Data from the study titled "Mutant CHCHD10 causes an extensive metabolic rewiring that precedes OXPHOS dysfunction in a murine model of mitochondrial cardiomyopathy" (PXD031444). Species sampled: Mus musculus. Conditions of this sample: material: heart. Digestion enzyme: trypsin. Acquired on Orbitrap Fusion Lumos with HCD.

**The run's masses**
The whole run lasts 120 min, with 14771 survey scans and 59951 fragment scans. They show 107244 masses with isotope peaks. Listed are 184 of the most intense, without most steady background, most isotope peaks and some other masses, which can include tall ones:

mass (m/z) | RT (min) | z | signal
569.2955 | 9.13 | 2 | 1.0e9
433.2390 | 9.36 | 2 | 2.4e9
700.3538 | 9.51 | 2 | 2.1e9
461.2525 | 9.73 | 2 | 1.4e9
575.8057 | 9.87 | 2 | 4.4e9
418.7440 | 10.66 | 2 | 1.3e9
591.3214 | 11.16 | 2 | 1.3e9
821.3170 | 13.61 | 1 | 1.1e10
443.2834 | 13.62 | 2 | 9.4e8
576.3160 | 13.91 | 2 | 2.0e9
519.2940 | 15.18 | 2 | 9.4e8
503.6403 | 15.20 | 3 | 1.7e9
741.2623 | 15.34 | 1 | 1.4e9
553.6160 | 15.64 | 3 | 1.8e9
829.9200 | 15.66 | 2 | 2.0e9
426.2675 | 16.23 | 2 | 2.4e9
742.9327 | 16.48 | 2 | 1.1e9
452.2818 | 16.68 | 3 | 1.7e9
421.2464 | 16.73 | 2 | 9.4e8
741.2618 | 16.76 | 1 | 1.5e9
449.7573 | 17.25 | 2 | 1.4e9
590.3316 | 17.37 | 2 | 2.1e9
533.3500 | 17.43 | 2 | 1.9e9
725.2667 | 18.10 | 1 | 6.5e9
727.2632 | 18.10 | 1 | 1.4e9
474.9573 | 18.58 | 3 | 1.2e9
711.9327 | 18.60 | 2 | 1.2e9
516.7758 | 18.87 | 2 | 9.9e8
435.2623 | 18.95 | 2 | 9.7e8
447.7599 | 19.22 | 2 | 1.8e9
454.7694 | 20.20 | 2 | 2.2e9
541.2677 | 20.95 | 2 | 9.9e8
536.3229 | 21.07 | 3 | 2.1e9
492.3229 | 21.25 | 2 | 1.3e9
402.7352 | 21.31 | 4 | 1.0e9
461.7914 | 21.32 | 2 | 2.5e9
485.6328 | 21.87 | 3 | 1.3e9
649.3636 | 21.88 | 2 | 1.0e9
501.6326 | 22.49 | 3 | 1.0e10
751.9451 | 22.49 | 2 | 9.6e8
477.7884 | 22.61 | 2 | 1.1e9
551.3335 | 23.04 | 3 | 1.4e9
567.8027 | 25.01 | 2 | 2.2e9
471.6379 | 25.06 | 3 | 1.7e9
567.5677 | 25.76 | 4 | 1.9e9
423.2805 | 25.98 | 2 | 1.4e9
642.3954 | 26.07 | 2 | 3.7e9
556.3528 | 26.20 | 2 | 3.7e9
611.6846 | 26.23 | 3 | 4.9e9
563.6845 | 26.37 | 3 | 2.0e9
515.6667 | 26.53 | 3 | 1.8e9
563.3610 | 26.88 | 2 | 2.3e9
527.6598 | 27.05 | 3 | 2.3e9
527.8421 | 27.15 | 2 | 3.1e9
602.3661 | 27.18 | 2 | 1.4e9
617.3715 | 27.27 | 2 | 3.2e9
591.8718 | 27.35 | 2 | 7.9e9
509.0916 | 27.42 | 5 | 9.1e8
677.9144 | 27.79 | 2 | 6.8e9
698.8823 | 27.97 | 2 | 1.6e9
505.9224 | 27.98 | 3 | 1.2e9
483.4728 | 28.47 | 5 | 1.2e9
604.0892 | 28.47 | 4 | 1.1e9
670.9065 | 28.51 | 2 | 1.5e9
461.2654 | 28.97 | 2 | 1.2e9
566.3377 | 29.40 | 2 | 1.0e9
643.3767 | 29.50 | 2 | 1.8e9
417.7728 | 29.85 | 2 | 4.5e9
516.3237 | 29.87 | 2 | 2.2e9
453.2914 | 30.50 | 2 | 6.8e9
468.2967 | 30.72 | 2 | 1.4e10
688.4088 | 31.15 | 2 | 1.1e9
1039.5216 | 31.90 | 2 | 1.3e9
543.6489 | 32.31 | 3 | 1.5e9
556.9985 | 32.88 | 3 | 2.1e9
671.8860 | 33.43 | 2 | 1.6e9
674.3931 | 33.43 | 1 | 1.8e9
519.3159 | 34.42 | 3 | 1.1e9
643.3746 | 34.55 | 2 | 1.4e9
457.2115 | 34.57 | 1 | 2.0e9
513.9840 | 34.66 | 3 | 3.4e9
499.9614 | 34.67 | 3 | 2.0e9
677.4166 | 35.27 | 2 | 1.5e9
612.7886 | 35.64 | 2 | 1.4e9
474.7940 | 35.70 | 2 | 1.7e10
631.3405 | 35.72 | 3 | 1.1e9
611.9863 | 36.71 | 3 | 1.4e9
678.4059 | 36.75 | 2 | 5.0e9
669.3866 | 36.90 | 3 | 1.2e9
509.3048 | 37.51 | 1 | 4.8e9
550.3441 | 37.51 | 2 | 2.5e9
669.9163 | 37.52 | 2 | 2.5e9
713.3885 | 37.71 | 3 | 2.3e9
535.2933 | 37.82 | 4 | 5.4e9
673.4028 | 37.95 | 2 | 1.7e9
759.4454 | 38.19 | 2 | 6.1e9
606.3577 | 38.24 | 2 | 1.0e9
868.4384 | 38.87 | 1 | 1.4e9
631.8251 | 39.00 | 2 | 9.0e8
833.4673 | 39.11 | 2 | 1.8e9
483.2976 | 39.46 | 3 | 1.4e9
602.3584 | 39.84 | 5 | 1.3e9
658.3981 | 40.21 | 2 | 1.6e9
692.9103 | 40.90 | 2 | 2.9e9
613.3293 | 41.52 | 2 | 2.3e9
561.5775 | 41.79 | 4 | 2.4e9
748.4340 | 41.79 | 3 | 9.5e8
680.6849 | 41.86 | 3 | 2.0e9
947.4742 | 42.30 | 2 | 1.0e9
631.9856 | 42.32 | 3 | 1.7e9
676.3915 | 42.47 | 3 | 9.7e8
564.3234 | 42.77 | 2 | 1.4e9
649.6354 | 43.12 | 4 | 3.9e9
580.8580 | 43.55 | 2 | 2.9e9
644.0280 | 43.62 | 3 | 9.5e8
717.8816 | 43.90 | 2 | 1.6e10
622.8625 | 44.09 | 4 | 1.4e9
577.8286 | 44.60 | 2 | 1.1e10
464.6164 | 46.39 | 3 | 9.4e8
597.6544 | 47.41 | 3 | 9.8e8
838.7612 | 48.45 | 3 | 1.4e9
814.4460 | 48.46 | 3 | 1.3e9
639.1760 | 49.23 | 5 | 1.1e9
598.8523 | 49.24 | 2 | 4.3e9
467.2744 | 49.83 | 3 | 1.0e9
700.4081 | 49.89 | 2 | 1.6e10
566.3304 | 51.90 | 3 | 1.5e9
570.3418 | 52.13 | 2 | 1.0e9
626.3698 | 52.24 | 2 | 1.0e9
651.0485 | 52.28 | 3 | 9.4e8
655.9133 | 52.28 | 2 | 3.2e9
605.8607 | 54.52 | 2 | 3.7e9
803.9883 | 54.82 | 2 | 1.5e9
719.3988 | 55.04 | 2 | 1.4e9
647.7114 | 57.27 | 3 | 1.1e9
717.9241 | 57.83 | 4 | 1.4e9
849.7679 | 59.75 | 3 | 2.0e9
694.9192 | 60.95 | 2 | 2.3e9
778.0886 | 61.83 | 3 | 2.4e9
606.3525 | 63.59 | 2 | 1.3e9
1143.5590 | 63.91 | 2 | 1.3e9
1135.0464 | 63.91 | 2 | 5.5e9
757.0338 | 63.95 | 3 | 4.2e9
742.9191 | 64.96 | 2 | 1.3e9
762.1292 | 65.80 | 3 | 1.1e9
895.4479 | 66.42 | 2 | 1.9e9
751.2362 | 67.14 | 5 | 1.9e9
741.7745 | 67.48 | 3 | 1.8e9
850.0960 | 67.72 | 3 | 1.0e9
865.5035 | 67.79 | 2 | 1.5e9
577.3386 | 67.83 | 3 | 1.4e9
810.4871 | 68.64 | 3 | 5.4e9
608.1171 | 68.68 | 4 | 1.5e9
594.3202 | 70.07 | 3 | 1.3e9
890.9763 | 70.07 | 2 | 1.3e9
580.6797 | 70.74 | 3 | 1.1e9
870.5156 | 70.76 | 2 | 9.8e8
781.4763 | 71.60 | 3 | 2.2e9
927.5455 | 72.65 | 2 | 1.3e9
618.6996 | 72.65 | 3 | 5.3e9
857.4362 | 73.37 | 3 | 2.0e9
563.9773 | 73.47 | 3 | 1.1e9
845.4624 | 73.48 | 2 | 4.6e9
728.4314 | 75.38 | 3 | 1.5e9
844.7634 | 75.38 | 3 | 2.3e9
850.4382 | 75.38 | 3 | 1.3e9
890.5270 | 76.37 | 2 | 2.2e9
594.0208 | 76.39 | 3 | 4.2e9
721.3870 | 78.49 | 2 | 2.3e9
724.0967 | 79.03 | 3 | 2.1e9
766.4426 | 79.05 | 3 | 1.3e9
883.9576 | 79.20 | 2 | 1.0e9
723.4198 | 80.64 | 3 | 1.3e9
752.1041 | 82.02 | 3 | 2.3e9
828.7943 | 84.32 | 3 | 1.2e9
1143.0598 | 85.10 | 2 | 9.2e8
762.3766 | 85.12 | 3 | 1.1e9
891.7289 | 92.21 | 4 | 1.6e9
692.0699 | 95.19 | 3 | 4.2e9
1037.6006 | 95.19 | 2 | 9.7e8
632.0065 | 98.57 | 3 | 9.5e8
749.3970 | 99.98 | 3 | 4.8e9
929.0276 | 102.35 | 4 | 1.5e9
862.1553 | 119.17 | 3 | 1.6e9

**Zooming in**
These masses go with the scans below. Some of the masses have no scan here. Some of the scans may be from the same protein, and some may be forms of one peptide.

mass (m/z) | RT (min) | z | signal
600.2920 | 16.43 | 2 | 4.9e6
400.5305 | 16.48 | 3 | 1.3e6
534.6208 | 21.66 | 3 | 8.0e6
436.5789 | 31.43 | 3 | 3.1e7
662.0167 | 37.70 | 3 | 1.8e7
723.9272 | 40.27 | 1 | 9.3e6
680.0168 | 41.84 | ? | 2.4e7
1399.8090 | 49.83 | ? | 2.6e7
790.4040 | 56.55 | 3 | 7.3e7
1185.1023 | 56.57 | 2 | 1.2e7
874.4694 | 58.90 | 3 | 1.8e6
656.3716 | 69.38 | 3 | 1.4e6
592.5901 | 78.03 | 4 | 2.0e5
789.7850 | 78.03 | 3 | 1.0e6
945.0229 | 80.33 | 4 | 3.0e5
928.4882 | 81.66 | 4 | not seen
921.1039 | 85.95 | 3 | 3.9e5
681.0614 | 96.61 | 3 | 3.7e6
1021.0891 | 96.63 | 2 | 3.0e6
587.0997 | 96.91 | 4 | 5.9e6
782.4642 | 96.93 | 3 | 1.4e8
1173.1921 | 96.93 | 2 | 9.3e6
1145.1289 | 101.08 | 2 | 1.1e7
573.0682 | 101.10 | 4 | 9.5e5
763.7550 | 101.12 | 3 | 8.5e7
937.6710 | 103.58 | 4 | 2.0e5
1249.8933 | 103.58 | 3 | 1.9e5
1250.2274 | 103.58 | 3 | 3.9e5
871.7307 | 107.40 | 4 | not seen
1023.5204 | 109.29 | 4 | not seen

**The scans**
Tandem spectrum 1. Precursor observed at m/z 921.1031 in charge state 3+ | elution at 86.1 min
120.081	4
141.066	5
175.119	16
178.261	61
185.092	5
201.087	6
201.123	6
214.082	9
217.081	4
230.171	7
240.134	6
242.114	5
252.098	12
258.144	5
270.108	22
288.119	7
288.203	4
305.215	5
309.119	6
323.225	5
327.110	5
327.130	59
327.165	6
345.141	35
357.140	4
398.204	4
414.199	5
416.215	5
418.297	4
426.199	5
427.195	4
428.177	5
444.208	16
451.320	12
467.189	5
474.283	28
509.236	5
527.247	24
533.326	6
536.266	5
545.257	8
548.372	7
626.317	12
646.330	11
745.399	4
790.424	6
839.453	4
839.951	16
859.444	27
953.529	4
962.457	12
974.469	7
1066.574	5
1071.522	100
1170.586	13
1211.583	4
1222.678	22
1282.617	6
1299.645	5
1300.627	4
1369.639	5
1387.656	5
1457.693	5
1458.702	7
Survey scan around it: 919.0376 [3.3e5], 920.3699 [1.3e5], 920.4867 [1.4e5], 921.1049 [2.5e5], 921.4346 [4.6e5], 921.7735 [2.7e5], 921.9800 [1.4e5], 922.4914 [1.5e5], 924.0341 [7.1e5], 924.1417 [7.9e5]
Assigned peaks: y1+ +R 175.119, y2+ +L 288.203, y3+ +W 474.283, y5+ +GD 646.330, y6+ +V 745.399, y7+ +N 859.444, y8+ +D 974.469, y9+ +P 1071.522, y9++ 536.266, y10+ +V 1170.586, y13+ +ASE 1457.693, b2+ +(+42.01)-AS 201.087, b3+ +S 288.119, b4+ +G 345.141, b5+ +V 444.208, b6+ +T 545.257, y11-NH3+ 1282.617, y12-NH3+ 1369.639, b3-H2O+ 270.108, b4-H2O+ 327.130, b5-H2O+ 426.199, b6-H2O+ 527.247, b7-H2O+ 626.317, a5+ 416.215, internal-VT 201.123, internal-SE 217.081, internal-GVT-H2O 240.134, internal-GVT 258.144, y13+ isotope 1458.702
Putative peptide: (+42.01)-ASSGVTVSAAGSASEASEVPDNVGDWLR
Est. probability: 99%
From: Mitochondrial import receptor subunit TOM6 homolog (Tomm6, Q9CQN3)

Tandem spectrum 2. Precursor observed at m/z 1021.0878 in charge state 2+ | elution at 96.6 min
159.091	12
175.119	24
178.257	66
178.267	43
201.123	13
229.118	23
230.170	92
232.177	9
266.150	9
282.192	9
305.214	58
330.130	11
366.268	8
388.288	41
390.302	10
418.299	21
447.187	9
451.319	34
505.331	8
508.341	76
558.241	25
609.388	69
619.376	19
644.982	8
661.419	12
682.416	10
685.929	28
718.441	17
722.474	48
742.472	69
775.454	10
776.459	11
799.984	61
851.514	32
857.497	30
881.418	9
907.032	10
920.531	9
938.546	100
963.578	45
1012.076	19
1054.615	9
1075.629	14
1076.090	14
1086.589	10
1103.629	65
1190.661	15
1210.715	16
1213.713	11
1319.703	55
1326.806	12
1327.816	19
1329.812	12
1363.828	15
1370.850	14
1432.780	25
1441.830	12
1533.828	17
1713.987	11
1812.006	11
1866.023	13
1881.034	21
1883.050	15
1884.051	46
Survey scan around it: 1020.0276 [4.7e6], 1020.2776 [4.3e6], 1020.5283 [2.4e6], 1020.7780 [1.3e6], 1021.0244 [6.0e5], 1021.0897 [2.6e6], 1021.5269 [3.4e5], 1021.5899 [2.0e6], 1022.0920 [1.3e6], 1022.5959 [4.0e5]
Assigned peaks: y1+ +K(+304.21) 451.319, y2+ +G 508.341, y3+ +T 609.388, y4+ +L 722.474, y5+ +E 851.514, y6+ +S 938.546, y7+ +K(+304.21) 1370.850, y7++ 685.929, y8++ +L 742.472, y9++ +D 799.984, y10+ +D 1713.987, y10++ 857.497, y11++ +V 907.032, y12++ +L 963.578, b2+ +DL 229.118, b5+ +VDD 558.241, b7+ +LK(+304.21) 1103.629, b8+ +S 1190.661, b9+ +E 1319.703, b10+ +L 1432.780, b11+ +T 1533.828, y6-H2O+ 920.531, a2+ 201.123, a7+ 1075.629, prec-H2O++ 1012.076, internal-VDD 330.130, internal-DLK(+304.21) 661.419, whole tag 305.214
Putative peptide: DLVDDLK(+304.21)SELTGK(+304.21)
Est. probability: 99%
From: Annexin A5 (Anxa5, P48036)

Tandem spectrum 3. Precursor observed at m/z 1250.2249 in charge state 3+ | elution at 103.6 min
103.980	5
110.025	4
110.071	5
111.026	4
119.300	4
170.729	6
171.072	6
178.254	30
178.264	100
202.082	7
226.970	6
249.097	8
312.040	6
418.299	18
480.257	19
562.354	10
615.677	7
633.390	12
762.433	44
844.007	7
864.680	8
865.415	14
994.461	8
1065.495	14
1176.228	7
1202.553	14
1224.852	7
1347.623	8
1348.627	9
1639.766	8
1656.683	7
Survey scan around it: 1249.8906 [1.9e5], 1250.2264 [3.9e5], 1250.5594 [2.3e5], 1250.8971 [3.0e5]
Assigned peaks: y4+ 480.257, y8+ 865.415, y9+ +E 994.461, y10+ +A 1065.495, y11+ +H 1202.553, b1+ +(+304.21)-L 418.299, b3+ +SG 562.354, b4+ +A 633.390, b5+ +E 762.433, b10+ 1347.623, y29-H2O++ 1656.683, immonium H 110.071, b10+ isotope 1348.627
Putative peptide: (+304.21)-LSGAEPDDEEYQEFEEMLEHAEAAQDFASR isolated at M+1
Est. probability: 85%
Close rivals: none of these, 15%
From: Vacuole membrane protein 1 (Vmp1, Q99KU0)

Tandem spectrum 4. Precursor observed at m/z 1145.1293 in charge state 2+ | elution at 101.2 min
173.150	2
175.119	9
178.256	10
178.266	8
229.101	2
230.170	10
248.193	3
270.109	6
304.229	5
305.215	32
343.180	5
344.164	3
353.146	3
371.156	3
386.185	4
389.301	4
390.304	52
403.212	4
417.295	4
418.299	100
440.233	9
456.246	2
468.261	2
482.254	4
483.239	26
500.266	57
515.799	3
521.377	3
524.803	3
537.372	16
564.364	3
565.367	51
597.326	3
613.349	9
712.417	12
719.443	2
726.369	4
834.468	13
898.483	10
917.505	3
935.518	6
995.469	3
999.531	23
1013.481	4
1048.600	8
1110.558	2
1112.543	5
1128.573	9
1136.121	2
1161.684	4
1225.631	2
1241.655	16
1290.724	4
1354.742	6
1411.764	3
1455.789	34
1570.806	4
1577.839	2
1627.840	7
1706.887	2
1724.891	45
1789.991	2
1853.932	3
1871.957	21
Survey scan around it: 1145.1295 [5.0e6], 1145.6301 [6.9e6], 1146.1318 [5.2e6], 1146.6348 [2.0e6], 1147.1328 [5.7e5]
Assigned peaks: y1+ +R 175.119, y3+ +PM 403.212, y4+ +P 500.266, y5+ +I 613.349, y6+ +V 712.417, y8+ +GE 898.483, y9+ +T 999.531, y10+ +E 1128.573, y11+ +L 1241.655, y12+ +I 1354.742, y13+ +T 1455.789, y14+ +D 1570.806, y15+ +G 1627.840, y16+ +P 1724.891, y17+ +F 1871.957, b1+ +(+304.21)-I 418.299, b2+ +F 565.367, b4+ +PG 719.443, b5+ +D 834.468, b6+ +T 935.518, b7+ +I 1048.600, b8+ +L 1161.684, b9+ +E 1290.724, b12+ +TGE 1577.839, b14+ +VI 1789.991, y3-NH3+ 386.185, y4-H2O+ 482.254, y4-NH3+ 483.239, y10-H2O+ 1110.558, y16-H2O+ 1706.887, y17-H2O+ 1853.932, b6-H2O+ 917.505, a1+ 390.304, a2+ 537.372, prec-H2O++ 1136.121, internal-PM 229.101, internal-PGD 270.109, internal-PGDT 371.156, internal-PGDTIL 597.326, whole tag 305.215
Putative peptide: (+304.21)-IFPGDTILETGEVIPPMR
Est. probability: 99%
From: NADH dehydrogenase [ubiquinone] 1 beta subcomplex subunit 6 (Ndufb6, Q3UIU2)

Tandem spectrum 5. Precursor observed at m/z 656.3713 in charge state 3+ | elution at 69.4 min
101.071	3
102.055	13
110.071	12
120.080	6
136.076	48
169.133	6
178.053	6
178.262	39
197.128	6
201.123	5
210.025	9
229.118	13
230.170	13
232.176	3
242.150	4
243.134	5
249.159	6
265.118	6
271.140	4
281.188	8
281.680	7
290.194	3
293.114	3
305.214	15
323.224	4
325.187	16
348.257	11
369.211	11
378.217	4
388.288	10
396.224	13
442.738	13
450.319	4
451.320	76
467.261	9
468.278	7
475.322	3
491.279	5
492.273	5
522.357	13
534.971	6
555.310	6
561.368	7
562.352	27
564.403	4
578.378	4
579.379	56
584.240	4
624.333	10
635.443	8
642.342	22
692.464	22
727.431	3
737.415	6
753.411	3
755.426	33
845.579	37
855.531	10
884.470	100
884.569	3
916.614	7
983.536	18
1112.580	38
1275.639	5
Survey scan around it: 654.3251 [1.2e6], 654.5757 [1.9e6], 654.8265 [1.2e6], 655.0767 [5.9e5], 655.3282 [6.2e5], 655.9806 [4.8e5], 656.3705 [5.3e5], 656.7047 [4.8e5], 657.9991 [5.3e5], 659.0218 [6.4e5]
Assigned peaks: y1+ +K(+304.21) 451.320, y2+ +Q 579.379, y2++ 290.194, y3+ +L 692.464, y4+ +Y 855.531, b1+ +(+304.21)-Y 468.278, b2+ +S 555.310, b3+ +S 642.342, b4+ +L 755.426, b5+ +E 884.470, b6+ +V 983.536, b7+ +E 1112.580, b8+ +Y 1275.639, y2-H2O+ 561.368, y2-NH3+ 562.352, y2-NH3++ 281.680, b3-H2O+ 624.333, b4-H2O+ 737.415, a4+ 727.431, internal-SL 201.123, internal-EV 229.118, internal-LQ 242.150, internal-LE 243.134, internal-EY-CO 265.118, internal-EY 293.114, immonium Q 101.071, immonium E 102.055, immonium Y 136.076, whole tag 305.214
Putative peptide: (+304.21)-YSSLEVEYLQK(+304.21)
Est. probability: 99%
From: Nuclear pore complex protein Nup133 (Nup133, Q8R0G9)

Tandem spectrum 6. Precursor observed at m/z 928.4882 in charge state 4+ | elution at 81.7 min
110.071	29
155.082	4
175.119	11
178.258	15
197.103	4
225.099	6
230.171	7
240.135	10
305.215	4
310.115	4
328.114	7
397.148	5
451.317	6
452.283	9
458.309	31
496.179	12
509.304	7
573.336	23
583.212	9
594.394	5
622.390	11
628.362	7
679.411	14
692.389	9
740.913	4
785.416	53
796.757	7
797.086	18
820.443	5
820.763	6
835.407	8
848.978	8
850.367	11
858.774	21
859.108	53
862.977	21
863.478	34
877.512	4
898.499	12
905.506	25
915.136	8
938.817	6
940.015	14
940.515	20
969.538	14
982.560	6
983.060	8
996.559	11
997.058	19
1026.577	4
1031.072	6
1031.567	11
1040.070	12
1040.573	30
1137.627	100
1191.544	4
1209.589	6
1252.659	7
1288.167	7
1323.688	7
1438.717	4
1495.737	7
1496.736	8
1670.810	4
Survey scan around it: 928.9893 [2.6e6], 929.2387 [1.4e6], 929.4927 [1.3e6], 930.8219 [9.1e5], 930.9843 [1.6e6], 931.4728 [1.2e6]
Assigned peaks: y1+ +R 175.119, y4+ +VAL 458.309, y5+ +D 573.336, y7+ +PD 785.416, y8+ +L 898.499, y9+ +A 969.538, y10+ +A 1040.573, y11+ +P 1137.627, y12+ +D 1252.659, y13+ +A 1323.688, y14+ +D 1438.717, y15+ +G 1495.737, b1+ +(+304.21)-F 452.283, b2+ +G 509.304, b3+ +L 622.390, b4+ +G 679.411, b6+ +PE 905.506, b9++ +PPR 628.362, b10++ +Q 692.389, b11++ +P 740.913, b13++ +PF 862.977, b15++ +PG 940.015, b16++ +L 996.559, b17++ +S 1040.070, b20+++ +HGD 796.757, b22+++ +AD 858.774, b17-H2O++ 1031.072, b17-NH3++ 1031.567, a3+ 594.394, a6+ 877.512, internal-GP 155.082, internal-SH-CO 197.103, internal-SH 225.099, internal-PAA 240.135, internal-HGD 310.115, internal-PDD 328.114, internal-SHGD 397.148, immonium H 110.071, whole tag 305.215, b20+++ isotope 797.086, b22+++ isotope 859.108, b13++ isotope 863.478, b15++ isotope 940.515, b16++ isotope 997.058, y15+ isotope 1496.736
Putative peptide: (+304.21)-FGLGPEPPRQPPFPGLSHGDADPAALPDDVALR
Est. probability: 99%
From: Acyl-coenzyme A diphosphatase NUDT19 (Nudt19, P11930)

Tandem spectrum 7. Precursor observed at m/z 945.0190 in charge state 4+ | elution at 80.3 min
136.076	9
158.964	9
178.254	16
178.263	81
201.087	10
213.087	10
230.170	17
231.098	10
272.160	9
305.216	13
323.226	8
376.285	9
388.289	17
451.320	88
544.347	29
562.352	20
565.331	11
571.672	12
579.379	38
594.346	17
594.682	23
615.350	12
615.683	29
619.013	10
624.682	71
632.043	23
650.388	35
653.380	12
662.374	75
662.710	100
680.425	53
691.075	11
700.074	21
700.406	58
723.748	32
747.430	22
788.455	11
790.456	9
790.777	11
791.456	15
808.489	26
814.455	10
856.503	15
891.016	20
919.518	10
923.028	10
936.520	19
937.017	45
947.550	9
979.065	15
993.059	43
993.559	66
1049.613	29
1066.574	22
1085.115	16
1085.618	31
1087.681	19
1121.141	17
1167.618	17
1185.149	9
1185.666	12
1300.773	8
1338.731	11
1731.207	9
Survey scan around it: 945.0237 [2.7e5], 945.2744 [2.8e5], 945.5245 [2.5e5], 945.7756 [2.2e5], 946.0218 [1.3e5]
Assigned peaks: y1+ +K(+304.21) 451.320, y2+ +Q 579.379, y3+ +T 680.425, y4+ +Q 808.489, y6+ +EE 1066.574, y7+ +T 1167.618, b4+ 1087.681, b4++ 544.347, b6++ +PD 650.388, b10++ 856.503, b11++ +C(+57.02) 936.520, b11+++ 624.682, b12++ +L 993.059, b12+++ 662.374, b13++ +I 1049.613, b13+++ 700.074, b14++ +A 1085.115, b14+++ 723.748, b15+++ +A 747.430, b16++ +E 1185.149, y2-NH3+ 562.352, y4-NH3+ 791.456, y5-H2O+ 919.518, a1+ 376.285, internal-AE 201.087, internal-PD 213.087, internal-TE 231.098, internal-GLT 272.160, whole tag 305.216, b12+++ isotope 662.710, b12++ isotope 993.559, b14++ isotope 1085.618
Putative peptide: (+304.21)-VNK(+304.21)HPDPTTLC(+57.02)LIAAEAGLTEEQTQK(+304.21)
Est. probability: 90%
From: Homeodomain-only protein (Hopx, Q8R1H0)

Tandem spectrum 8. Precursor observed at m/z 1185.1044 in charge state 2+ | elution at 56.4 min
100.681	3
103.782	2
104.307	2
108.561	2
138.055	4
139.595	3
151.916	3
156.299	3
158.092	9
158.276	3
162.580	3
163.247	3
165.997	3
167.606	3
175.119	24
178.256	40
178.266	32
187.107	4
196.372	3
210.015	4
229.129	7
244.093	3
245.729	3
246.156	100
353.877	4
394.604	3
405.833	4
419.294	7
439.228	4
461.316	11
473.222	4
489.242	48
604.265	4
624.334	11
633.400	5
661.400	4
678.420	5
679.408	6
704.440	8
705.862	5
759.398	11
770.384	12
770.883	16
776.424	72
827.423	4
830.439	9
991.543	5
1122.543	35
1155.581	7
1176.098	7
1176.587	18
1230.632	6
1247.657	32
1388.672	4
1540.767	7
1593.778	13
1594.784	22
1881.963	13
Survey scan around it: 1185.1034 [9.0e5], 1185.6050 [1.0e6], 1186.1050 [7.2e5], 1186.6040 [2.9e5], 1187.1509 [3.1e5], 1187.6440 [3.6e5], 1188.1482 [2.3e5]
Assigned peaks: y1+ +R 175.119, y2+ +A 246.156, y4+ +QD 489.242, y5+ +D 604.265, y7+ +LI 830.439, y9+ +YE 1122.543, y14+ 1593.778, b1+ +(+304.21)-R 461.316, b3+ +AE 661.400, b4+ +D 776.424, b9+ 1247.657, b9++ 624.334, b10++ +Y 705.862, b11++ +E 770.384, y1-NH3+ 158.092, y2-NH3+ 229.129, b4-NH3+ 759.398, b9-NH3+ 1230.632, a3+ 633.400, prec-H2O++ 1176.098, prec-NH3++ 1176.587, internal-SV 187.107, internal-DQ 244.093, b11++ isotope 770.883, y14+ isotope 1594.784
Putative peptide: (+304.21)-RAEDGSVIDYELIDQDAR
Est. probability: 99%
From: Annexin A2 (Anxa2, P07356)

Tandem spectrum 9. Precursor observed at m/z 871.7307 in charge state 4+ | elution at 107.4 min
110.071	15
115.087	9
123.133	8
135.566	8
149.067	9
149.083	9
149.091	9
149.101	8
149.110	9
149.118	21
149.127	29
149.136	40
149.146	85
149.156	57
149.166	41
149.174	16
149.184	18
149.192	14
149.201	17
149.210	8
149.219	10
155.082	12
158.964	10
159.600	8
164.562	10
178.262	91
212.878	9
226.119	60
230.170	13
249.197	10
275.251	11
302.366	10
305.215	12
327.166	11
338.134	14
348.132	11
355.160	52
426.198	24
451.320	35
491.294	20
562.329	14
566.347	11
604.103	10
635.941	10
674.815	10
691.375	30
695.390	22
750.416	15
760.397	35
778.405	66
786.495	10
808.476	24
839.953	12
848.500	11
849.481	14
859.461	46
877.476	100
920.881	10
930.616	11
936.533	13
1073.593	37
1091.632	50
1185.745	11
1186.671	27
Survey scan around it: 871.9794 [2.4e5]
Assigned peaks: y1+ +K(+304.21) 451.320, y2+ +D 566.347, y3+ +E 695.390, y4+ +L 808.476, y5+ +Q 936.533, y6+ +H 1073.593, y7+ +L 1186.671, y17++ 1091.632, b1+ +(+304.21)-W 491.294, b2+ +A 562.329, b3+ +E 691.375, b4+ +S 778.405, b5+ +V 877.476, y12-H2O++ 848.500, b4-H2O+ 760.397, b5-H2O+ 859.461, a4+ 750.416, a5+ 849.481, internal-APG 226.119, internal-PQE 355.160, internal-PQEA 426.198, immonium H 110.071, whole tag 305.215
Putative peptide: (+304.21)-WAESVPQEAPGLSNTSLIILHQLEDK(+304.21)
Est. probability: 99%
From: Nuclear pore complex protein Nup133 (Nup133, Q8R0G9)

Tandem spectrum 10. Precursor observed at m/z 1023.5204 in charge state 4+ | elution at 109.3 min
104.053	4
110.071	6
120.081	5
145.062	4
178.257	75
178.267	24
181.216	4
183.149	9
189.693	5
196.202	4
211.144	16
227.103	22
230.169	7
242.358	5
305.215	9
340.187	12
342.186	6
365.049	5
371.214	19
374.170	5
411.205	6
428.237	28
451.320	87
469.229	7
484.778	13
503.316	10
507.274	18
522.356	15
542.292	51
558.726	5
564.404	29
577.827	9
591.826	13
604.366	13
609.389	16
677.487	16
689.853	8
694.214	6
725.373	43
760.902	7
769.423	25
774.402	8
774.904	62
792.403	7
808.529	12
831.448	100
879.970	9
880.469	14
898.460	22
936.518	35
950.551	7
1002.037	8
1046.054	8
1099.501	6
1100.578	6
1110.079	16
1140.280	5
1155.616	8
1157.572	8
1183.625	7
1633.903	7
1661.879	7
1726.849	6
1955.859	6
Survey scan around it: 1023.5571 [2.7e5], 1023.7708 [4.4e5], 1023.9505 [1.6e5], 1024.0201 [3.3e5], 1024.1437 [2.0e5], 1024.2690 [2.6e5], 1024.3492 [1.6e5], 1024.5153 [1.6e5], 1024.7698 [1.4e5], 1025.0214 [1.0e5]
Assigned peaks: y1+ +K(+304.21) 451.320, y2+ +A 522.356, y3+ +S 609.389, y4+ +C(+57.02) 769.423, y5+ +E 898.460, y7+ +C(+57.02)V 1157.572, y12+ 1726.849, b2+ +(+304.21)-SD 507.274, b10++ 689.853, b11++ +A 725.373, b12++ +V 774.904, b13+ +L 1661.879, b13++ 831.448, b14++ +P 879.970, b15++ +I 936.518, b16++ +M 1002.037, b18-H2O++ 1100.578, a13+ 1633.903, internal-GS 145.062, internal-LP-CO 183.149, internal-LP 211.144, internal-PE 227.103, internal-PEI 340.187, internal-PIM 342.186, internal-FPE 374.170, internal-PEIE 469.229, immonium M 104.053, immonium F 120.081, whole tag 305.215, b14++ isotope 880.469
Putative peptide: (+304.21)-SDLRPGSTMEAVLPIMSQFPEIETC(+57.02)VEC(+57.02)SAK(+304.21)
Est. probability: 99%
From: Mitochondrial Rho GTPase 2 (Rhot2, Q8JZN7)

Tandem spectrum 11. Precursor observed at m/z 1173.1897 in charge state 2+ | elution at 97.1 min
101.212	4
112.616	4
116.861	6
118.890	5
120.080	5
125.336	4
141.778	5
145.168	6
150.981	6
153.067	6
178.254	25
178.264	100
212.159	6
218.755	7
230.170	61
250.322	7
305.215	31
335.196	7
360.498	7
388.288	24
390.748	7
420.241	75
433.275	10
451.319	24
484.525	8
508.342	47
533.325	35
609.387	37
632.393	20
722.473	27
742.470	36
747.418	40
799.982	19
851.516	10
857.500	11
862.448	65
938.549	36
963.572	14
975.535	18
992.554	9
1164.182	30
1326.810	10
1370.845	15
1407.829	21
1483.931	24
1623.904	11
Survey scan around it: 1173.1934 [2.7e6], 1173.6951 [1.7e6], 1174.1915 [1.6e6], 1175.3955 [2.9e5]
Against scan 2, the neutral mass is about 304.20 Da heavier. Recurring here: scan 2's y4+, y5+, y6+, y7+, y8++, y9++, y10++ and y12++. Moved by the same mass: scan 2's b2+ to 533.325, b5+ to 862.448, b7+ to 1407.829, b9+ to 1623.904.
Assigned peaks: y1+ +K(+304.21) 451.319, y2+ +G 508.342, y3+ +T 609.387, y4+ +L 722.473, y5+ +E 851.516, y6+ +S 938.549, y7+ +K(+304.21) 1370.845, y8+ +L 1483.931, y8++ 742.470, y9++ +D 799.982, y10++ +D 857.500, y12++ +LV 963.572, b1+ +(+304.21)-D 420.241, b2+ +L 533.325, b3+ +V 632.393, b4+ +D 747.418, b5+ +D 862.448, b6+ +L 975.535, b7+ +K(+304.21) 1407.829, b9+ +SE 1623.904, prec-H2O++ 1164.182, whole tag 305.215
Putative peptide: (+304.21)-DLVDDLK(+304.21)SELTGK(+304.21)
Est. probability: 99%
From: Annexin A5 (Anxa5, P48036)

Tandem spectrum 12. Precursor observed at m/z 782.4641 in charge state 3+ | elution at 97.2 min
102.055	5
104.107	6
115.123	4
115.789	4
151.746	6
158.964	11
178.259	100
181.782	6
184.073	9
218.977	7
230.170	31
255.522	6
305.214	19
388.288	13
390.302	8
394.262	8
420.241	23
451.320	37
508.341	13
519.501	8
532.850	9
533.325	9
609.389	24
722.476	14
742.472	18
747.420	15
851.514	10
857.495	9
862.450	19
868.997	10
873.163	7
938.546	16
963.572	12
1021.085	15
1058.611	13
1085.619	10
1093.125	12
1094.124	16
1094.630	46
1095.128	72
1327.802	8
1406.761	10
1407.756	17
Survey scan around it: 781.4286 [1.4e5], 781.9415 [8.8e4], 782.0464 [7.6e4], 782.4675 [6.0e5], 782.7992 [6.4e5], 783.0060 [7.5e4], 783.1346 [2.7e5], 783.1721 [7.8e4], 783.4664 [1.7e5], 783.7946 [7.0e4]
The same neutral mass as scan 11, at another charge and at about the same time. Recurring here: scan 11's y2+, y3+, y4+, y5+, y6+, y8++, y10++ and y12++.
Assigned peaks: y1+ +K(+304.21) 451.320, y2+ +G 508.341, y3+ +T 609.389, y4+ +L 722.476, y5+ +E 851.514, y6+ +S 938.546, y8++ +LK(+304.21) 742.472, y10++ +DD 857.495, y12++ +LV 963.572, b1+ +(+304.21)-D 420.241, b2+ +L 533.325, b4+ +VD 747.420, b5+ +D 862.450, b10++ 868.997, immonium E 102.055, whole tag 305.214
Putative peptide: (+304.21)-DLVDDLK(+304.21)SELTGK(+304.21)
Est. probability: 99%
From: Annexin A5 (Anxa5, P48036)

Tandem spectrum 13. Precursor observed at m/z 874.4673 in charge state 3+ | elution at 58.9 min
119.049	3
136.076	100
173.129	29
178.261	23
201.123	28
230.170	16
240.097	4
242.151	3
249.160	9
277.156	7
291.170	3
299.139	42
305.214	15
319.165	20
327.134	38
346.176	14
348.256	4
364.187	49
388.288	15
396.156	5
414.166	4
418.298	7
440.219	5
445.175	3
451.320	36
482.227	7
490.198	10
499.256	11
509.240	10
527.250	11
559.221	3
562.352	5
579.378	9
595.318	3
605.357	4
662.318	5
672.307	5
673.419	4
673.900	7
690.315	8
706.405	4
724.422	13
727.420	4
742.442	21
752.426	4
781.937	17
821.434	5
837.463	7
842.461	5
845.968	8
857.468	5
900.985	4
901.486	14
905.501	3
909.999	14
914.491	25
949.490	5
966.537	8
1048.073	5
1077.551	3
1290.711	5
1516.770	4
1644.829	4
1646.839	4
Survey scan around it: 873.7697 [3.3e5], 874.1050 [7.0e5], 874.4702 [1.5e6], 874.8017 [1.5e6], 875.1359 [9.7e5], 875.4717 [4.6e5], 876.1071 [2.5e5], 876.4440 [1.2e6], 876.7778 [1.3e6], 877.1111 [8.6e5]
Assigned peaks: y1+ +K(+304.21) 451.320, y2+ +Q 579.378, y3+ +Y 742.442, y4+ +D 857.468, y5+ +G 914.491, y6++ +K(+304.21) 673.900, y7++ +T 724.422, y8++ +D 781.937, y9++ +Q 845.968, y10++ +Q 909.999, y11++ +I 966.537, y12++ +Y 1048.073, b2+ +SL 201.123, b3+ +Y 364.187, b4+ +Y 527.250, b5+ +Y 690.315, y2-NH3+ 562.352, y10-H2O++ 900.985, y10-NH3++ 901.486, b3-H2O+ 346.176, b4-H2O+ 509.240, b5-H2O+ 672.307, a2+ 173.129, a4+ 499.256, a5+ 662.318, internal-IQ 242.151, internal-LY-CO 249.160, internal-LY 277.156, internal-YY-CO 299.139, internal-YY 327.134, internal-LYY 440.219, internal-YYY 490.198, internal-K(+304.21)GD 605.357, internal-DTK(+304.21)G 706.405, immonium Y 136.076, whole tag 305.214
Putative peptide: SLYYYIQQDTK(+304.21)GDYQK(+304.21)
Est. probability: 99%
From: Annexin A2 (Anxa2, P07356)

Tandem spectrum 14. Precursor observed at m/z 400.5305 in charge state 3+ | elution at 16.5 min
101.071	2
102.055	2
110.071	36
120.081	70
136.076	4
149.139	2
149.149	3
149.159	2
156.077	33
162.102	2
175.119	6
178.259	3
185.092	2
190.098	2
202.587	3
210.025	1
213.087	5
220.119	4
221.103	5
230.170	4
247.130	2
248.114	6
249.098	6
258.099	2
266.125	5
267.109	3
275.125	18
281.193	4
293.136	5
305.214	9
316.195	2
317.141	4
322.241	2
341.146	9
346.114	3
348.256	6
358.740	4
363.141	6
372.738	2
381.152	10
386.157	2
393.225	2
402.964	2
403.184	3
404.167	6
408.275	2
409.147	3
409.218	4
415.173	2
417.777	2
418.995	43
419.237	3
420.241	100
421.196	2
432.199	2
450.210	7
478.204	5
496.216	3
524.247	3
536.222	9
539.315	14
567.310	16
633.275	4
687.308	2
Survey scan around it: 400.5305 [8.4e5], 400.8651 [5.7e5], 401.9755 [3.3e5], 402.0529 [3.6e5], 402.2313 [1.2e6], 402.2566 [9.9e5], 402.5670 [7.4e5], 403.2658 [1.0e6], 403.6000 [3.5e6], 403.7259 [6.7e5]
Assigned peaks: y1+ +H 156.077, y2+ +H 293.136, y3+ +Q 421.196, y4+ +D 536.222, y5+ +P 633.275, y5++ 317.141, b1+ +(+304.21)-D 420.241, b2+ +F 567.310, y2-H2O+ 275.125, y3-H2O+ 403.184, y3-NH3+ 404.167, y3-NH3++ 202.587, a2+ 539.315, internal-PD-CO 185.092, internal-PD 213.087, internal-QH 266.125, internal-PDQ 341.146, internal-DQH 381.152, internal-PDQH 478.204, immonium Q 101.071, immonium H 110.071, immonium F 120.081, whole tag 305.214
Putative peptide: (+304.21)-DFPDQHH
Est. probability: 99%
From: NADH dehydrogenase [ubiquinone] 1 beta subcomplex subunit 6 (Ndufb6, Q3UIU2)

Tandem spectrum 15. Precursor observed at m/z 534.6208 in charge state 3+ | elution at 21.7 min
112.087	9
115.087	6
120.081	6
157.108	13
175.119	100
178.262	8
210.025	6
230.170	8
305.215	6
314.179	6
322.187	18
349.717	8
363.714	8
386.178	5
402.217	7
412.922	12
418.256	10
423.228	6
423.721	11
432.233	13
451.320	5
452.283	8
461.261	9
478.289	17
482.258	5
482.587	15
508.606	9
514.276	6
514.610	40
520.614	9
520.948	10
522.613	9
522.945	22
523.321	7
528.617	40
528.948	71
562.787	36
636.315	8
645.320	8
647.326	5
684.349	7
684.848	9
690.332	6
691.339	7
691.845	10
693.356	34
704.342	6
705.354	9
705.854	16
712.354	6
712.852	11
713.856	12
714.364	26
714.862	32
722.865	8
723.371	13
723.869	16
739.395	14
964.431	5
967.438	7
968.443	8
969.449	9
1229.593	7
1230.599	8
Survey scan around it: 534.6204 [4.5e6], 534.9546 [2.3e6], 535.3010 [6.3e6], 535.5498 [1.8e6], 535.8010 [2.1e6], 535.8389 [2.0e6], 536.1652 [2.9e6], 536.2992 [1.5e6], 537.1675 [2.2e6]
Assigned peaks: y1+ +R 175.119, y3+ +FR 478.289, y6++ +RND 432.233, b1+ +(+304.21)-F 452.283, b2+ +A 523.321, b4+ +TD 739.395, b7++ +RND 562.787, b8++ +F 636.315, y1-H2O+ 157.108, y3-NH3+ 461.261, y5-NH3+ 690.332, y6-H2O++ 423.228, y6-NH3++ 423.721, b9-NH3++ 705.854, prec-H2O+++ 528.617, prec-NH3+++ 528.948, internal-DRN 386.178, immonium R-NH3 112.087, immonium F 120.081, whole tag 305.215
Putative peptide: (+304.21)-FATDRNDFRR
Est. probability: 99%
From: Mitochondrial import receptor subunit TOM6 homolog (Tomm6, Q9CQN3)

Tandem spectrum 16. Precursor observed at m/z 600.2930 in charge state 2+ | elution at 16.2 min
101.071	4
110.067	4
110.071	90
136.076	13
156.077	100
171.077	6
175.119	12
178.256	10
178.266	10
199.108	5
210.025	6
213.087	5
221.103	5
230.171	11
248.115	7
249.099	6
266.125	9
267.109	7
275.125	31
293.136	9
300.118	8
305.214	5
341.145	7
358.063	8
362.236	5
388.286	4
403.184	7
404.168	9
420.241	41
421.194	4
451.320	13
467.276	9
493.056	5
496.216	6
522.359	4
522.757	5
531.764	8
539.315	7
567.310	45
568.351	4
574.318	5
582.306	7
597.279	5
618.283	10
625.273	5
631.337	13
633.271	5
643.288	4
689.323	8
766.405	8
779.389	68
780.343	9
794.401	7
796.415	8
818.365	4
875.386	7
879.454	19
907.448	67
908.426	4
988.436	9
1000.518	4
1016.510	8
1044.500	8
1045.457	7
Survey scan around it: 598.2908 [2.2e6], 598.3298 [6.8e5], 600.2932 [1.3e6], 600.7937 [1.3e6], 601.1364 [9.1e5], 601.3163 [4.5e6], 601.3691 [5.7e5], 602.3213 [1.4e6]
Same neutral mass as scan 14, in a different charge state and at about the same time. Shared peaks include that scan's b1+, b2+, y1+, y2+, y3+ and y5+.
Assigned peaks: y1+ +H 156.077, y2+ +H 293.136, y3+ +Q 421.194, y5+ +PD 633.271, y6+ +F 780.343, b1+ +(+304.21)-D 420.241, b2+ +F 567.310, b4+ +PD 779.389, b5+ +Q 907.448, b6+ +H 1044.500, b6++ 522.757, y2-H2O+ 275.125, y3-H2O+ 403.184, y3-NH3+ 404.168, a2+ 539.315, a5+ 879.454, a6+ 1016.510, internal-PD 213.087, internal-QH 266.125, internal-PDQ 341.145, immonium Q 101.071, immonium H 110.071, whole tag 305.214
Putative peptide: (+304.21)-DFPDQHH
Est. probability: 98%
From: NADH dehydrogenase [ubiquinone] 1 beta subcomplex subunit 6 (Ndufb6, Q3UIU2)

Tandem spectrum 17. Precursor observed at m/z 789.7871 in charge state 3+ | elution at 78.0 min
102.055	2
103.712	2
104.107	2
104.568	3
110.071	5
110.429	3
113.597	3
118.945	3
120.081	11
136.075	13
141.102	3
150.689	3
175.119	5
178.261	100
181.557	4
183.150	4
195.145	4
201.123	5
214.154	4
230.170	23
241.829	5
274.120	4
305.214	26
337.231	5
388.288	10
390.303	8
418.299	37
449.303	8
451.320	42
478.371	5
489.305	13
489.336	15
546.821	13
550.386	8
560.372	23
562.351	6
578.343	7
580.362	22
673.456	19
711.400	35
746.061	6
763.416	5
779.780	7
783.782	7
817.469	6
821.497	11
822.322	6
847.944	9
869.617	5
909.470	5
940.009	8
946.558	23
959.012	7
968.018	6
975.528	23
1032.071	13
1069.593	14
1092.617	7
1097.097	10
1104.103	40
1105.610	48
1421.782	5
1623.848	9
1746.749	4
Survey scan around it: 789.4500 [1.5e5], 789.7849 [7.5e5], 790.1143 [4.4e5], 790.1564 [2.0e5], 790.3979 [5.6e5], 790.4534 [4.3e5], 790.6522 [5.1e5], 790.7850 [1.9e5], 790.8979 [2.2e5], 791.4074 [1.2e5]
Assigned peaks: y1+ +K(+304.21) 451.320, y2+ +E 580.362, y4+ +LQ 821.497, y5++ +R 489.305, y6++ +D 546.821, y9+ +ISE 1421.782, y9++ 711.400, y11+ +SD 1623.848, y12++ +A 847.944, y14++ +AL 940.009, y15++ +A 975.528, b1+ +(+304.21)-L 418.299, b2+ +A 489.336, b3+ +A 560.372, b4+ +L 673.456, b7+ +ASD 946.558, b15++ 959.012, y2-H2O+ 562.351, a1+ 390.303, prec-H2O+++ 783.782, internal-IS 201.123, immonium E 102.055, whole tag 305.214
Putative peptide: (+304.21)-LAALASDISEDRLQEK(+304.21)
Est. probability: 99%
From: Nuclear pore complex protein Nup133 (Nup133, Q8R0G9)

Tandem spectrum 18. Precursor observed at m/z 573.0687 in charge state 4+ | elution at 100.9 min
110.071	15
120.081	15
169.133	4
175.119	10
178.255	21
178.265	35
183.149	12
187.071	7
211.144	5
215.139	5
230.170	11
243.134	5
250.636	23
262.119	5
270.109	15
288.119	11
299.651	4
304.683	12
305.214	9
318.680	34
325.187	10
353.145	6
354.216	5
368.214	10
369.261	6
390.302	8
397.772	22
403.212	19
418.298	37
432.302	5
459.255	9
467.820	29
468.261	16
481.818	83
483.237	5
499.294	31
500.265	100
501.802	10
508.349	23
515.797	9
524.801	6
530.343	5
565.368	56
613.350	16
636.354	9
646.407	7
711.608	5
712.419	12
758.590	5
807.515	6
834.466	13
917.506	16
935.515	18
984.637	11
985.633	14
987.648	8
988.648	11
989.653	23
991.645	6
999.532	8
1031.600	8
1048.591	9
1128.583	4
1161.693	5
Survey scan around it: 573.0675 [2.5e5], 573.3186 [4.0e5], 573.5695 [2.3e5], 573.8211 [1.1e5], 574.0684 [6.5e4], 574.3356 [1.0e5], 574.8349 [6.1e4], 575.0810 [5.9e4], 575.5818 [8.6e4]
The same neutral mass as scan 4, at another charge and at about the same time. Recurring here: that scan's b7+, b8+, y1+, y3+, y4+, y5+, y6+ and y9+.
Assigned peaks: y1+ +R 175.119, y3+ +PM 403.212, y4+ +P 500.265, y4++ 250.636, y5+ +I 613.350, y6+ +V 712.419, y9+ +TGE 999.532, b1+ +(+304.21)-I 418.298, b2+ +F 565.368, b5+ +PGD 834.466, b6+ +T 935.515, b7+ +I 1048.591, b8+ +L 1161.693, y4-NH3+ 483.237, b6-H2O+ 917.506, a1+ 390.302, internal-PGD 270.109, internal-ETG 288.119, immonium F 120.081, whole tag 305.214
Putative peptide: (+304.21)-IFPGDTILETGEVIPPMR
Est. probability: 99%
From: NADH dehydrogenase [ubiquinone] 1 beta subcomplex subunit 6 (Ndufb6, Q3UIU2)

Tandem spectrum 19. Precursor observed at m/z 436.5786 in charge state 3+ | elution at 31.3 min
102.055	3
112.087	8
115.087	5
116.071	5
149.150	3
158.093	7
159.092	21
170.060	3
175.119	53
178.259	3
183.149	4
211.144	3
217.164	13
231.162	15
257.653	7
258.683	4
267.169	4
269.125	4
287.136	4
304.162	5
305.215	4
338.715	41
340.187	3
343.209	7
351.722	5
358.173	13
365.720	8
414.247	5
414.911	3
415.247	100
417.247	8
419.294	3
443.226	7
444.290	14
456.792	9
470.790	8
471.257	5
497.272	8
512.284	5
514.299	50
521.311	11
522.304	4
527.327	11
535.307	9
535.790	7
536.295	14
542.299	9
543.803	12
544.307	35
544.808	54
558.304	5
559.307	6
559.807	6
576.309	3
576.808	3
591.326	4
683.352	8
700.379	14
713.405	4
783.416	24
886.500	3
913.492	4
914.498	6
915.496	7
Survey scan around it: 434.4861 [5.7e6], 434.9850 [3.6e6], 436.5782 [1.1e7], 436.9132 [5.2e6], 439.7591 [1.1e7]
Assigned peaks: y1+ +R 175.119, y2+ +E 304.162, y3+ +L 417.247, y4+ +P 514.299, y4++ 257.653, y5+ +W 700.379, b1++ +(+304.21)-R 231.162, y1-NH3+ 158.093, y2-NH3+ 287.136, y4-NH3+ 497.272, y5-NH3+ 683.352, y6-CH4SO+ 783.416, b2-NH3+ 591.326, b6-H2O++ 558.304, prec-CH4SO+++ 415.247, internal-PLE 340.187, immonium E 102.055, immonium R-NH3 112.087, immonium W 159.092, whole tag 305.215
Putative peptide: (+304.21)-RM(+15.99)WPLER
Est. probability: 99%
From: NADH dehydrogenase [ubiquinone] 1 beta subcomplex subunit 6 (Ndufb6, Q3UIU2)

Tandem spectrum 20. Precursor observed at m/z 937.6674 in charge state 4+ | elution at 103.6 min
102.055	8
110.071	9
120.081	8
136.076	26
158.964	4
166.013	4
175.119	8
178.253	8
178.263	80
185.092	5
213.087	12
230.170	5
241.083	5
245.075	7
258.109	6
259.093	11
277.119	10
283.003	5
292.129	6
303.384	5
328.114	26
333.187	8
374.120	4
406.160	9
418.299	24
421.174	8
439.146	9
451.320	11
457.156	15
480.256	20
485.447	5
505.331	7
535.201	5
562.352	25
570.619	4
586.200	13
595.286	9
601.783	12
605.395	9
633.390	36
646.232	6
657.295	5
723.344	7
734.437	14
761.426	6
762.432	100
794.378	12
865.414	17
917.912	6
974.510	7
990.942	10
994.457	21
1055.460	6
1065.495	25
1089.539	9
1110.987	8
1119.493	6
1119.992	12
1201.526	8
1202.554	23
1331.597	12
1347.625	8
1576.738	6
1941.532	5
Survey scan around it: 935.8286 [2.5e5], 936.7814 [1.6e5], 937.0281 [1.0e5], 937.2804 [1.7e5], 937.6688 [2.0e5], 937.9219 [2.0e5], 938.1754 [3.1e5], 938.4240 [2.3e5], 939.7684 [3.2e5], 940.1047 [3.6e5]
Assigned peaks: y1+ +R 175.119, y3+ +AS 333.187, y4+ +F 480.256, y5+ +D 595.286, y6+ +Q 723.344, y7+ +A 794.378, y8+ +A 865.414, y9+ +E 994.457, y10+ +A 1065.495, y11+ +H 1202.554, y11++ 601.783, y12+ +E 1331.597, y17++ 990.942, y18++ +E 1055.460, y19++ +Q 1119.493, b1+ +(+304.21)-L 418.299, b2+ +S 505.331, b3+ +G 562.352, b4+ +A 633.390, b5+ +E 762.432, b7+ +PD 974.510, b8+ +D 1089.539, b10+ +EE 1347.625, y12-H2O++ 657.295, y19-NH3++ 1110.987, a4+ 605.395, a5+ 734.437, internal-PD-CO 185.092, internal-PD 213.087, internal-EE-H2O 241.083, internal-DE 245.075, internal-QE 258.109, internal-EE 259.093, internal-EF 277.119, internal-YQ 292.129, internal-PDD 328.114, internal-DEE 374.120, internal-EFE 406.160, internal-EYQ 421.174, internal-EPDD 457.156, internal-EFEE 535.201, internal-PDDEE 586.200, immonium E 102.055, immonium H 110.071, immonium F 120.081, immonium Y 136.076, y19++ isotope 1119.992
Putative peptide: (+304.21)-LSGAEPDDEEYQEFEEMLEHAEAAQDFASR
Est. probability: 99%
From: Vacuole membrane protein 1 (Vmp1, Q99KU0)

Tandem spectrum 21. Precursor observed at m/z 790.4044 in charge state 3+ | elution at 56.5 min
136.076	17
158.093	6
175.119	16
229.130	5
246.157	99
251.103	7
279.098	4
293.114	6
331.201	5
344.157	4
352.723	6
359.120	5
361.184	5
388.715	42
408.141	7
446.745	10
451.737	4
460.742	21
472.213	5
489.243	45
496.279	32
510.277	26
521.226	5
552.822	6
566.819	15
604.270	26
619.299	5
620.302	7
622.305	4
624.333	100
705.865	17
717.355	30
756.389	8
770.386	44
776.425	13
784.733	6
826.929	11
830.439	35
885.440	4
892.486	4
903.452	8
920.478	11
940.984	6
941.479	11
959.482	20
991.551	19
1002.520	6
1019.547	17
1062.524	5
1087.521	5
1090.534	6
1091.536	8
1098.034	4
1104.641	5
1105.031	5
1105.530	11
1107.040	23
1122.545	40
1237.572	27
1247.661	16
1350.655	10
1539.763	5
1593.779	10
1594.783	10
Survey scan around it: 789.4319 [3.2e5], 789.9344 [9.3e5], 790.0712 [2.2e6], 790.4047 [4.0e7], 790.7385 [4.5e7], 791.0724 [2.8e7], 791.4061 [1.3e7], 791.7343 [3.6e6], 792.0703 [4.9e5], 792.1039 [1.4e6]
The same neutral mass as scan 8, at another charge and at about the same time. The peaks in common include scan 8's b11++, y1+, y2+, y4+, y5+, y7+, y9+ and y14+.
Assigned peaks: y1+ +R 175.119, y2+ +A 246.157, y3+ +D 361.184, y4+ +Q 489.243, y5+ +D 604.270, y6+ +I 717.355, y7+ +L 830.439, y8+ +E 959.482, y9+ +Y 1122.545, y10+ +D 1237.572, y11+ +I 1350.655, y14+ +GSV 1593.779, b3++ +(+304.21)-RAE 331.201, b4+ +D 776.425, b4++ 388.715, b6+ +GS 920.478, b6++ 460.742, b7+ +V 1019.547, b7++ 510.277, b8++ +I 566.819, b9+ +D 1247.661, b9++ 624.333, b10++ +Y 705.865, b11+ +E 1539.763, b11++ 770.386, b12++ +L 826.929, b14++ +ID 940.984, b16++ +QD 1062.524, y1-NH3+ 158.093, y2-NH3+ 229.130, y3-NH3+ 344.157, y4-NH3+ 472.213, y8-H2O+ 941.479, b6-NH3+ 903.452, b6-H2O++ 451.737, b7-NH3+ 1002.520, a6+ 892.486, a7+ 991.551, prec-NH3+++ 784.733, internal-DY-CO 251.103, internal-DY 279.098, internal-YE 293.114, internal-DQD 359.120, internal-DYE 408.141, internal-IDYE 521.226, immonium Y 136.076, y14+ isotope 1594.783
Putative peptide: (+304.21)-RAEDGSVIDYELIDQDAR
Est. probability: 99%
From: Annexin A2 (Anxa2, P07356)

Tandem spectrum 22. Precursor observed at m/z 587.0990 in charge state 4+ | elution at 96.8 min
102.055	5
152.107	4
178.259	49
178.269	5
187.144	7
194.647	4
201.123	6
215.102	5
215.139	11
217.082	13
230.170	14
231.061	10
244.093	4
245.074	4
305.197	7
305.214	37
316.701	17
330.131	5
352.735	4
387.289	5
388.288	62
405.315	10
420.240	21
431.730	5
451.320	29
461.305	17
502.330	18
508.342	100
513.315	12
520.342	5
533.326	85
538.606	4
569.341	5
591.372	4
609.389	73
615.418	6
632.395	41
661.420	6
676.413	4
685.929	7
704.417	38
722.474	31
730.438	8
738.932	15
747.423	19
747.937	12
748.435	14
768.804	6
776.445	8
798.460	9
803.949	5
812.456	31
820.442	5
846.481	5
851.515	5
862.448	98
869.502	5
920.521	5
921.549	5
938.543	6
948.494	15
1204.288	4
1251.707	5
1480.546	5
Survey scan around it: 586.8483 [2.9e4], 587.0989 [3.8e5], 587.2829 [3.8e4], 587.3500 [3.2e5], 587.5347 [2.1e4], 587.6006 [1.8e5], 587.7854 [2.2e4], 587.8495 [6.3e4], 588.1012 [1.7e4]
The same neutral mass as scan 11, at another charge and at about the same time. The peaks in common include that scan's b4+, b5+, y1+, y2+, y3+, y4+, y5+ and y6+.
Assigned peaks: y1+ +K(+304.21) 451.320, y2+ +G 508.342, y3+ +T 609.389, y3++ 305.197, y4+ +L 722.474, y5+ +E 851.515, y6+ +S 938.543, y7++ +K(+304.21) 685.929, b1+ +(+304.21)-D 420.240, b2+ +L 533.326, b3+ +V 632.395, b4+ +D 747.423, b5+ +D 862.448, b7++ +LK(+304.21) 704.417, b8++ +S 747.937, b9++ +E 812.456, y4-H2O++ 352.735, b8-H2O++ 738.932, b9-NH3++ 803.949, internal-LT-CO 187.144, internal-VD 215.102, internal-LT 215.139, internal-SE 217.082, internal-DD 231.061, internal-VDD 330.131, internal-K(+304.21)S-H2O 502.330, internal-K(+304.21)S 520.342, internal-DLK(+304.21) 661.420, internal-DDLK(+304.21) 776.445, immonium E 102.055, whole tag 305.214, b8++ isotope 748.435
Putative peptide: (+304.21)-DLVDDLK(+304.21)SELTGK(+304.21)
Est. probability: 99%
From: Annexin A5 (Anxa5, P48036)

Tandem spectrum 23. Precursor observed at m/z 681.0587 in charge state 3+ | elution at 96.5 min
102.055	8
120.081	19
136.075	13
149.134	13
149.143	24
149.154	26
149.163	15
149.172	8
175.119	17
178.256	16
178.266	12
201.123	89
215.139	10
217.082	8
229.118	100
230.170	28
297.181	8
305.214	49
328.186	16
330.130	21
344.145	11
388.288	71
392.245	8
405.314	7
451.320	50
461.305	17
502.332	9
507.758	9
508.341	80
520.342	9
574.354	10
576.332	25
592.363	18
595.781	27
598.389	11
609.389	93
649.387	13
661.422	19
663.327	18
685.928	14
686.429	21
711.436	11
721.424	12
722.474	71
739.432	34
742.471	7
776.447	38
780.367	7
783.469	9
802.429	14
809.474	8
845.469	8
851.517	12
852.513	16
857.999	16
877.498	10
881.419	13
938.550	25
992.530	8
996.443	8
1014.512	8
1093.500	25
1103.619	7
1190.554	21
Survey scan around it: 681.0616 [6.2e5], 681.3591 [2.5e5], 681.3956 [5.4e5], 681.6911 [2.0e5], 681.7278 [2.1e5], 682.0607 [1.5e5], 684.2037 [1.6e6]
The same neutral mass as scan 2, at another charge and at about the same time. Recurring here: that scan's y1+, y2+, y3+, y4+, y5+, y6+, y7++ and y8++.
Assigned peaks: y1+ +K(+304.21) 451.320, y2+ +G 508.341, y3+ +T 609.389, y4+ +L 722.474, y5+ +E 851.517, y6+ +S 938.550, y7++ +K(+304.21) 685.928, y8++ +L 742.471, b2+ +DL 229.118, b3+ +V 328.186, b7+ 1103.619, y3-NH3+ 592.363, a2+ 201.123, internal-LT 215.139, internal-SE 217.082, internal-VDD 330.130, internal-DDL 344.145, internal-K(+304.21)S-H2O 502.332, internal-K(+304.21)S 520.342, internal-K(+304.21)SE 649.387, internal-DLK(+304.21) 661.422, internal-DDLK(+304.21) 776.447, immonium E 102.055, whole tag 305.214, y7++ isotope 686.429
Putative peptide: DLVDDLK(+304.21)SELTGK(+304.21)
Est. probability: 99%
From: Annexin A5 (Anxa5, P48036)

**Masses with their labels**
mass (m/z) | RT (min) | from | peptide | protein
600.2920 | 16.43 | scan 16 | (+304.21)-DFPDQHH | Ndufb6
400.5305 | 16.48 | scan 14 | (+304.21)-DFPDQHH | Ndufb6
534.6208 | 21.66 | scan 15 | (+304.21)-FATDRNDFRR | Tomm6
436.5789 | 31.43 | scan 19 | (+304.21)-RM(+15.99)WPLER | Ndufb6
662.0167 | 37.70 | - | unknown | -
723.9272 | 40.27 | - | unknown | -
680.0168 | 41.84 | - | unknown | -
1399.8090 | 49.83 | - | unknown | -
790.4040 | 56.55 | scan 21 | (+304.21)-RAEDGSVIDYELIDQDAR | Anxa2
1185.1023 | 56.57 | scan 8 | (+304.21)-RAEDGSVIDYELIDQDAR | Anxa2
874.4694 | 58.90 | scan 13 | SLYYYIQQDTK(+304.21)GDYQK(+304.21) | Anxa2
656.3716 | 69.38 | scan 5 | (+304.21)-YSSLEVEYLQK(+304.21) | Nup133
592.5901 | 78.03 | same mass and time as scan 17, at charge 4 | (+304.21)-LAALASDISEDRLQEK(+304.21) | Nup133
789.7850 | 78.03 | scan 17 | (+304.21)-LAALASDISEDRLQEK(+304.21) | Nup133
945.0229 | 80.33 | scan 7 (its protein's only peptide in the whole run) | (+304.21)-VNK(+304.21)HPDPTTLC(+57.02)LIAAEAGLTEEQTQK(+304.21) | Hopx (rests on one peptide)
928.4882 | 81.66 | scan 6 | (+304.21)-FGLGPEPPRQPPFPGLSHGDADPAALPDDVALR | Nudt19
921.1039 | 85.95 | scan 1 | (+42.01)-ASSGVTVSAAGSASEASEVPDNVGDWLR | Tomm6
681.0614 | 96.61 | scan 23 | DLVDDLK(+304.21)SELTGK(+304.21) | Anxa5
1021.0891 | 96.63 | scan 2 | DLVDDLK(+304.21)SELTGK(+304.21) | Anxa5
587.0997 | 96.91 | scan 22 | (+304.21)-DLVDDLK(+304.21)SELTGK(+304.21) | Anxa5
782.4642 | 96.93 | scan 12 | (+304.21)-DLVDDLK(+304.21)SELTGK(+304.21) | Anxa5
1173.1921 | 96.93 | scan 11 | (+304.21)-DLVDDLK(+304.21)SELTGK(+304.21) | Anxa5
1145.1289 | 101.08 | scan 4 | (+304.21)-IFPGDTILETGEVIPPMR | Ndufb6
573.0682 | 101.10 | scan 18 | (+304.21)-IFPGDTILETGEVIPPMR | Ndufb6
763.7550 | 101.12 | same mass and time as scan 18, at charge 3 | (+304.21)-IFPGDTILETGEVIPPMR | Ndufb6
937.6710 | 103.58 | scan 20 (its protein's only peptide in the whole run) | (+304.21)-LSGAEPDDEEYQEFEEMLEHAEAAQDFASR | Vmp1 (rests on one peptide)
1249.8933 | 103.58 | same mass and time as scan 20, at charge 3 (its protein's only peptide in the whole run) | (+304.21)-LSGAEPDDEEYQEFEEMLEHAEAAQDFASR | Vmp1 (rests on one peptide)
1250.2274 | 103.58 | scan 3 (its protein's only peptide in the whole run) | (+304.21)-LSGAEPDDEEYQEFEEMLEHAEAAQDFASR isolated at M+1 | Vmp1 (rests on one peptide)
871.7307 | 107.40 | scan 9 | (+304.21)-WAESVPQEAPGLSNTSLIILHQLEDK(+304.21) | Nup133
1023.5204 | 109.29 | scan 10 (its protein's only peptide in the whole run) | (+304.21)-SDLRPGSTMEAVLPIMSQFPEIETC(+57.02)VEC(+57.02)SAK(+304.21) | Rhot2 (rests on one peptide)

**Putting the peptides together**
- Scans 1 and 15: 2 peptides of Mitochondrial import receptor subunit TOM6 homolog (Tomm6, Q9CQN3). These scans cover residues 2-29 and 34-43 of its 74 residues.
- Scans 4, 14, 16, 18 and 19: 3 peptides of NADH dehydrogenase [ubiquinone] 1 beta subcomplex subunit 6 (Ndufb6, Q3UIU2). These scans cover residues 39-45 and 104-128 of its 128 residues.
- Scans 5, 9 and 17: 3 peptides of Nuclear pore complex protein Nup133 (Nup133, Q8R0G9). These scans cover residues 578-603, 831-841 and 975-990 of its 1155 residues.
- Scans 8, 13 and 21: 2 peptides of Annexin A2 (Anxa2, P07356). These scans cover residues 179-196 and 314-329 of its 339 residues.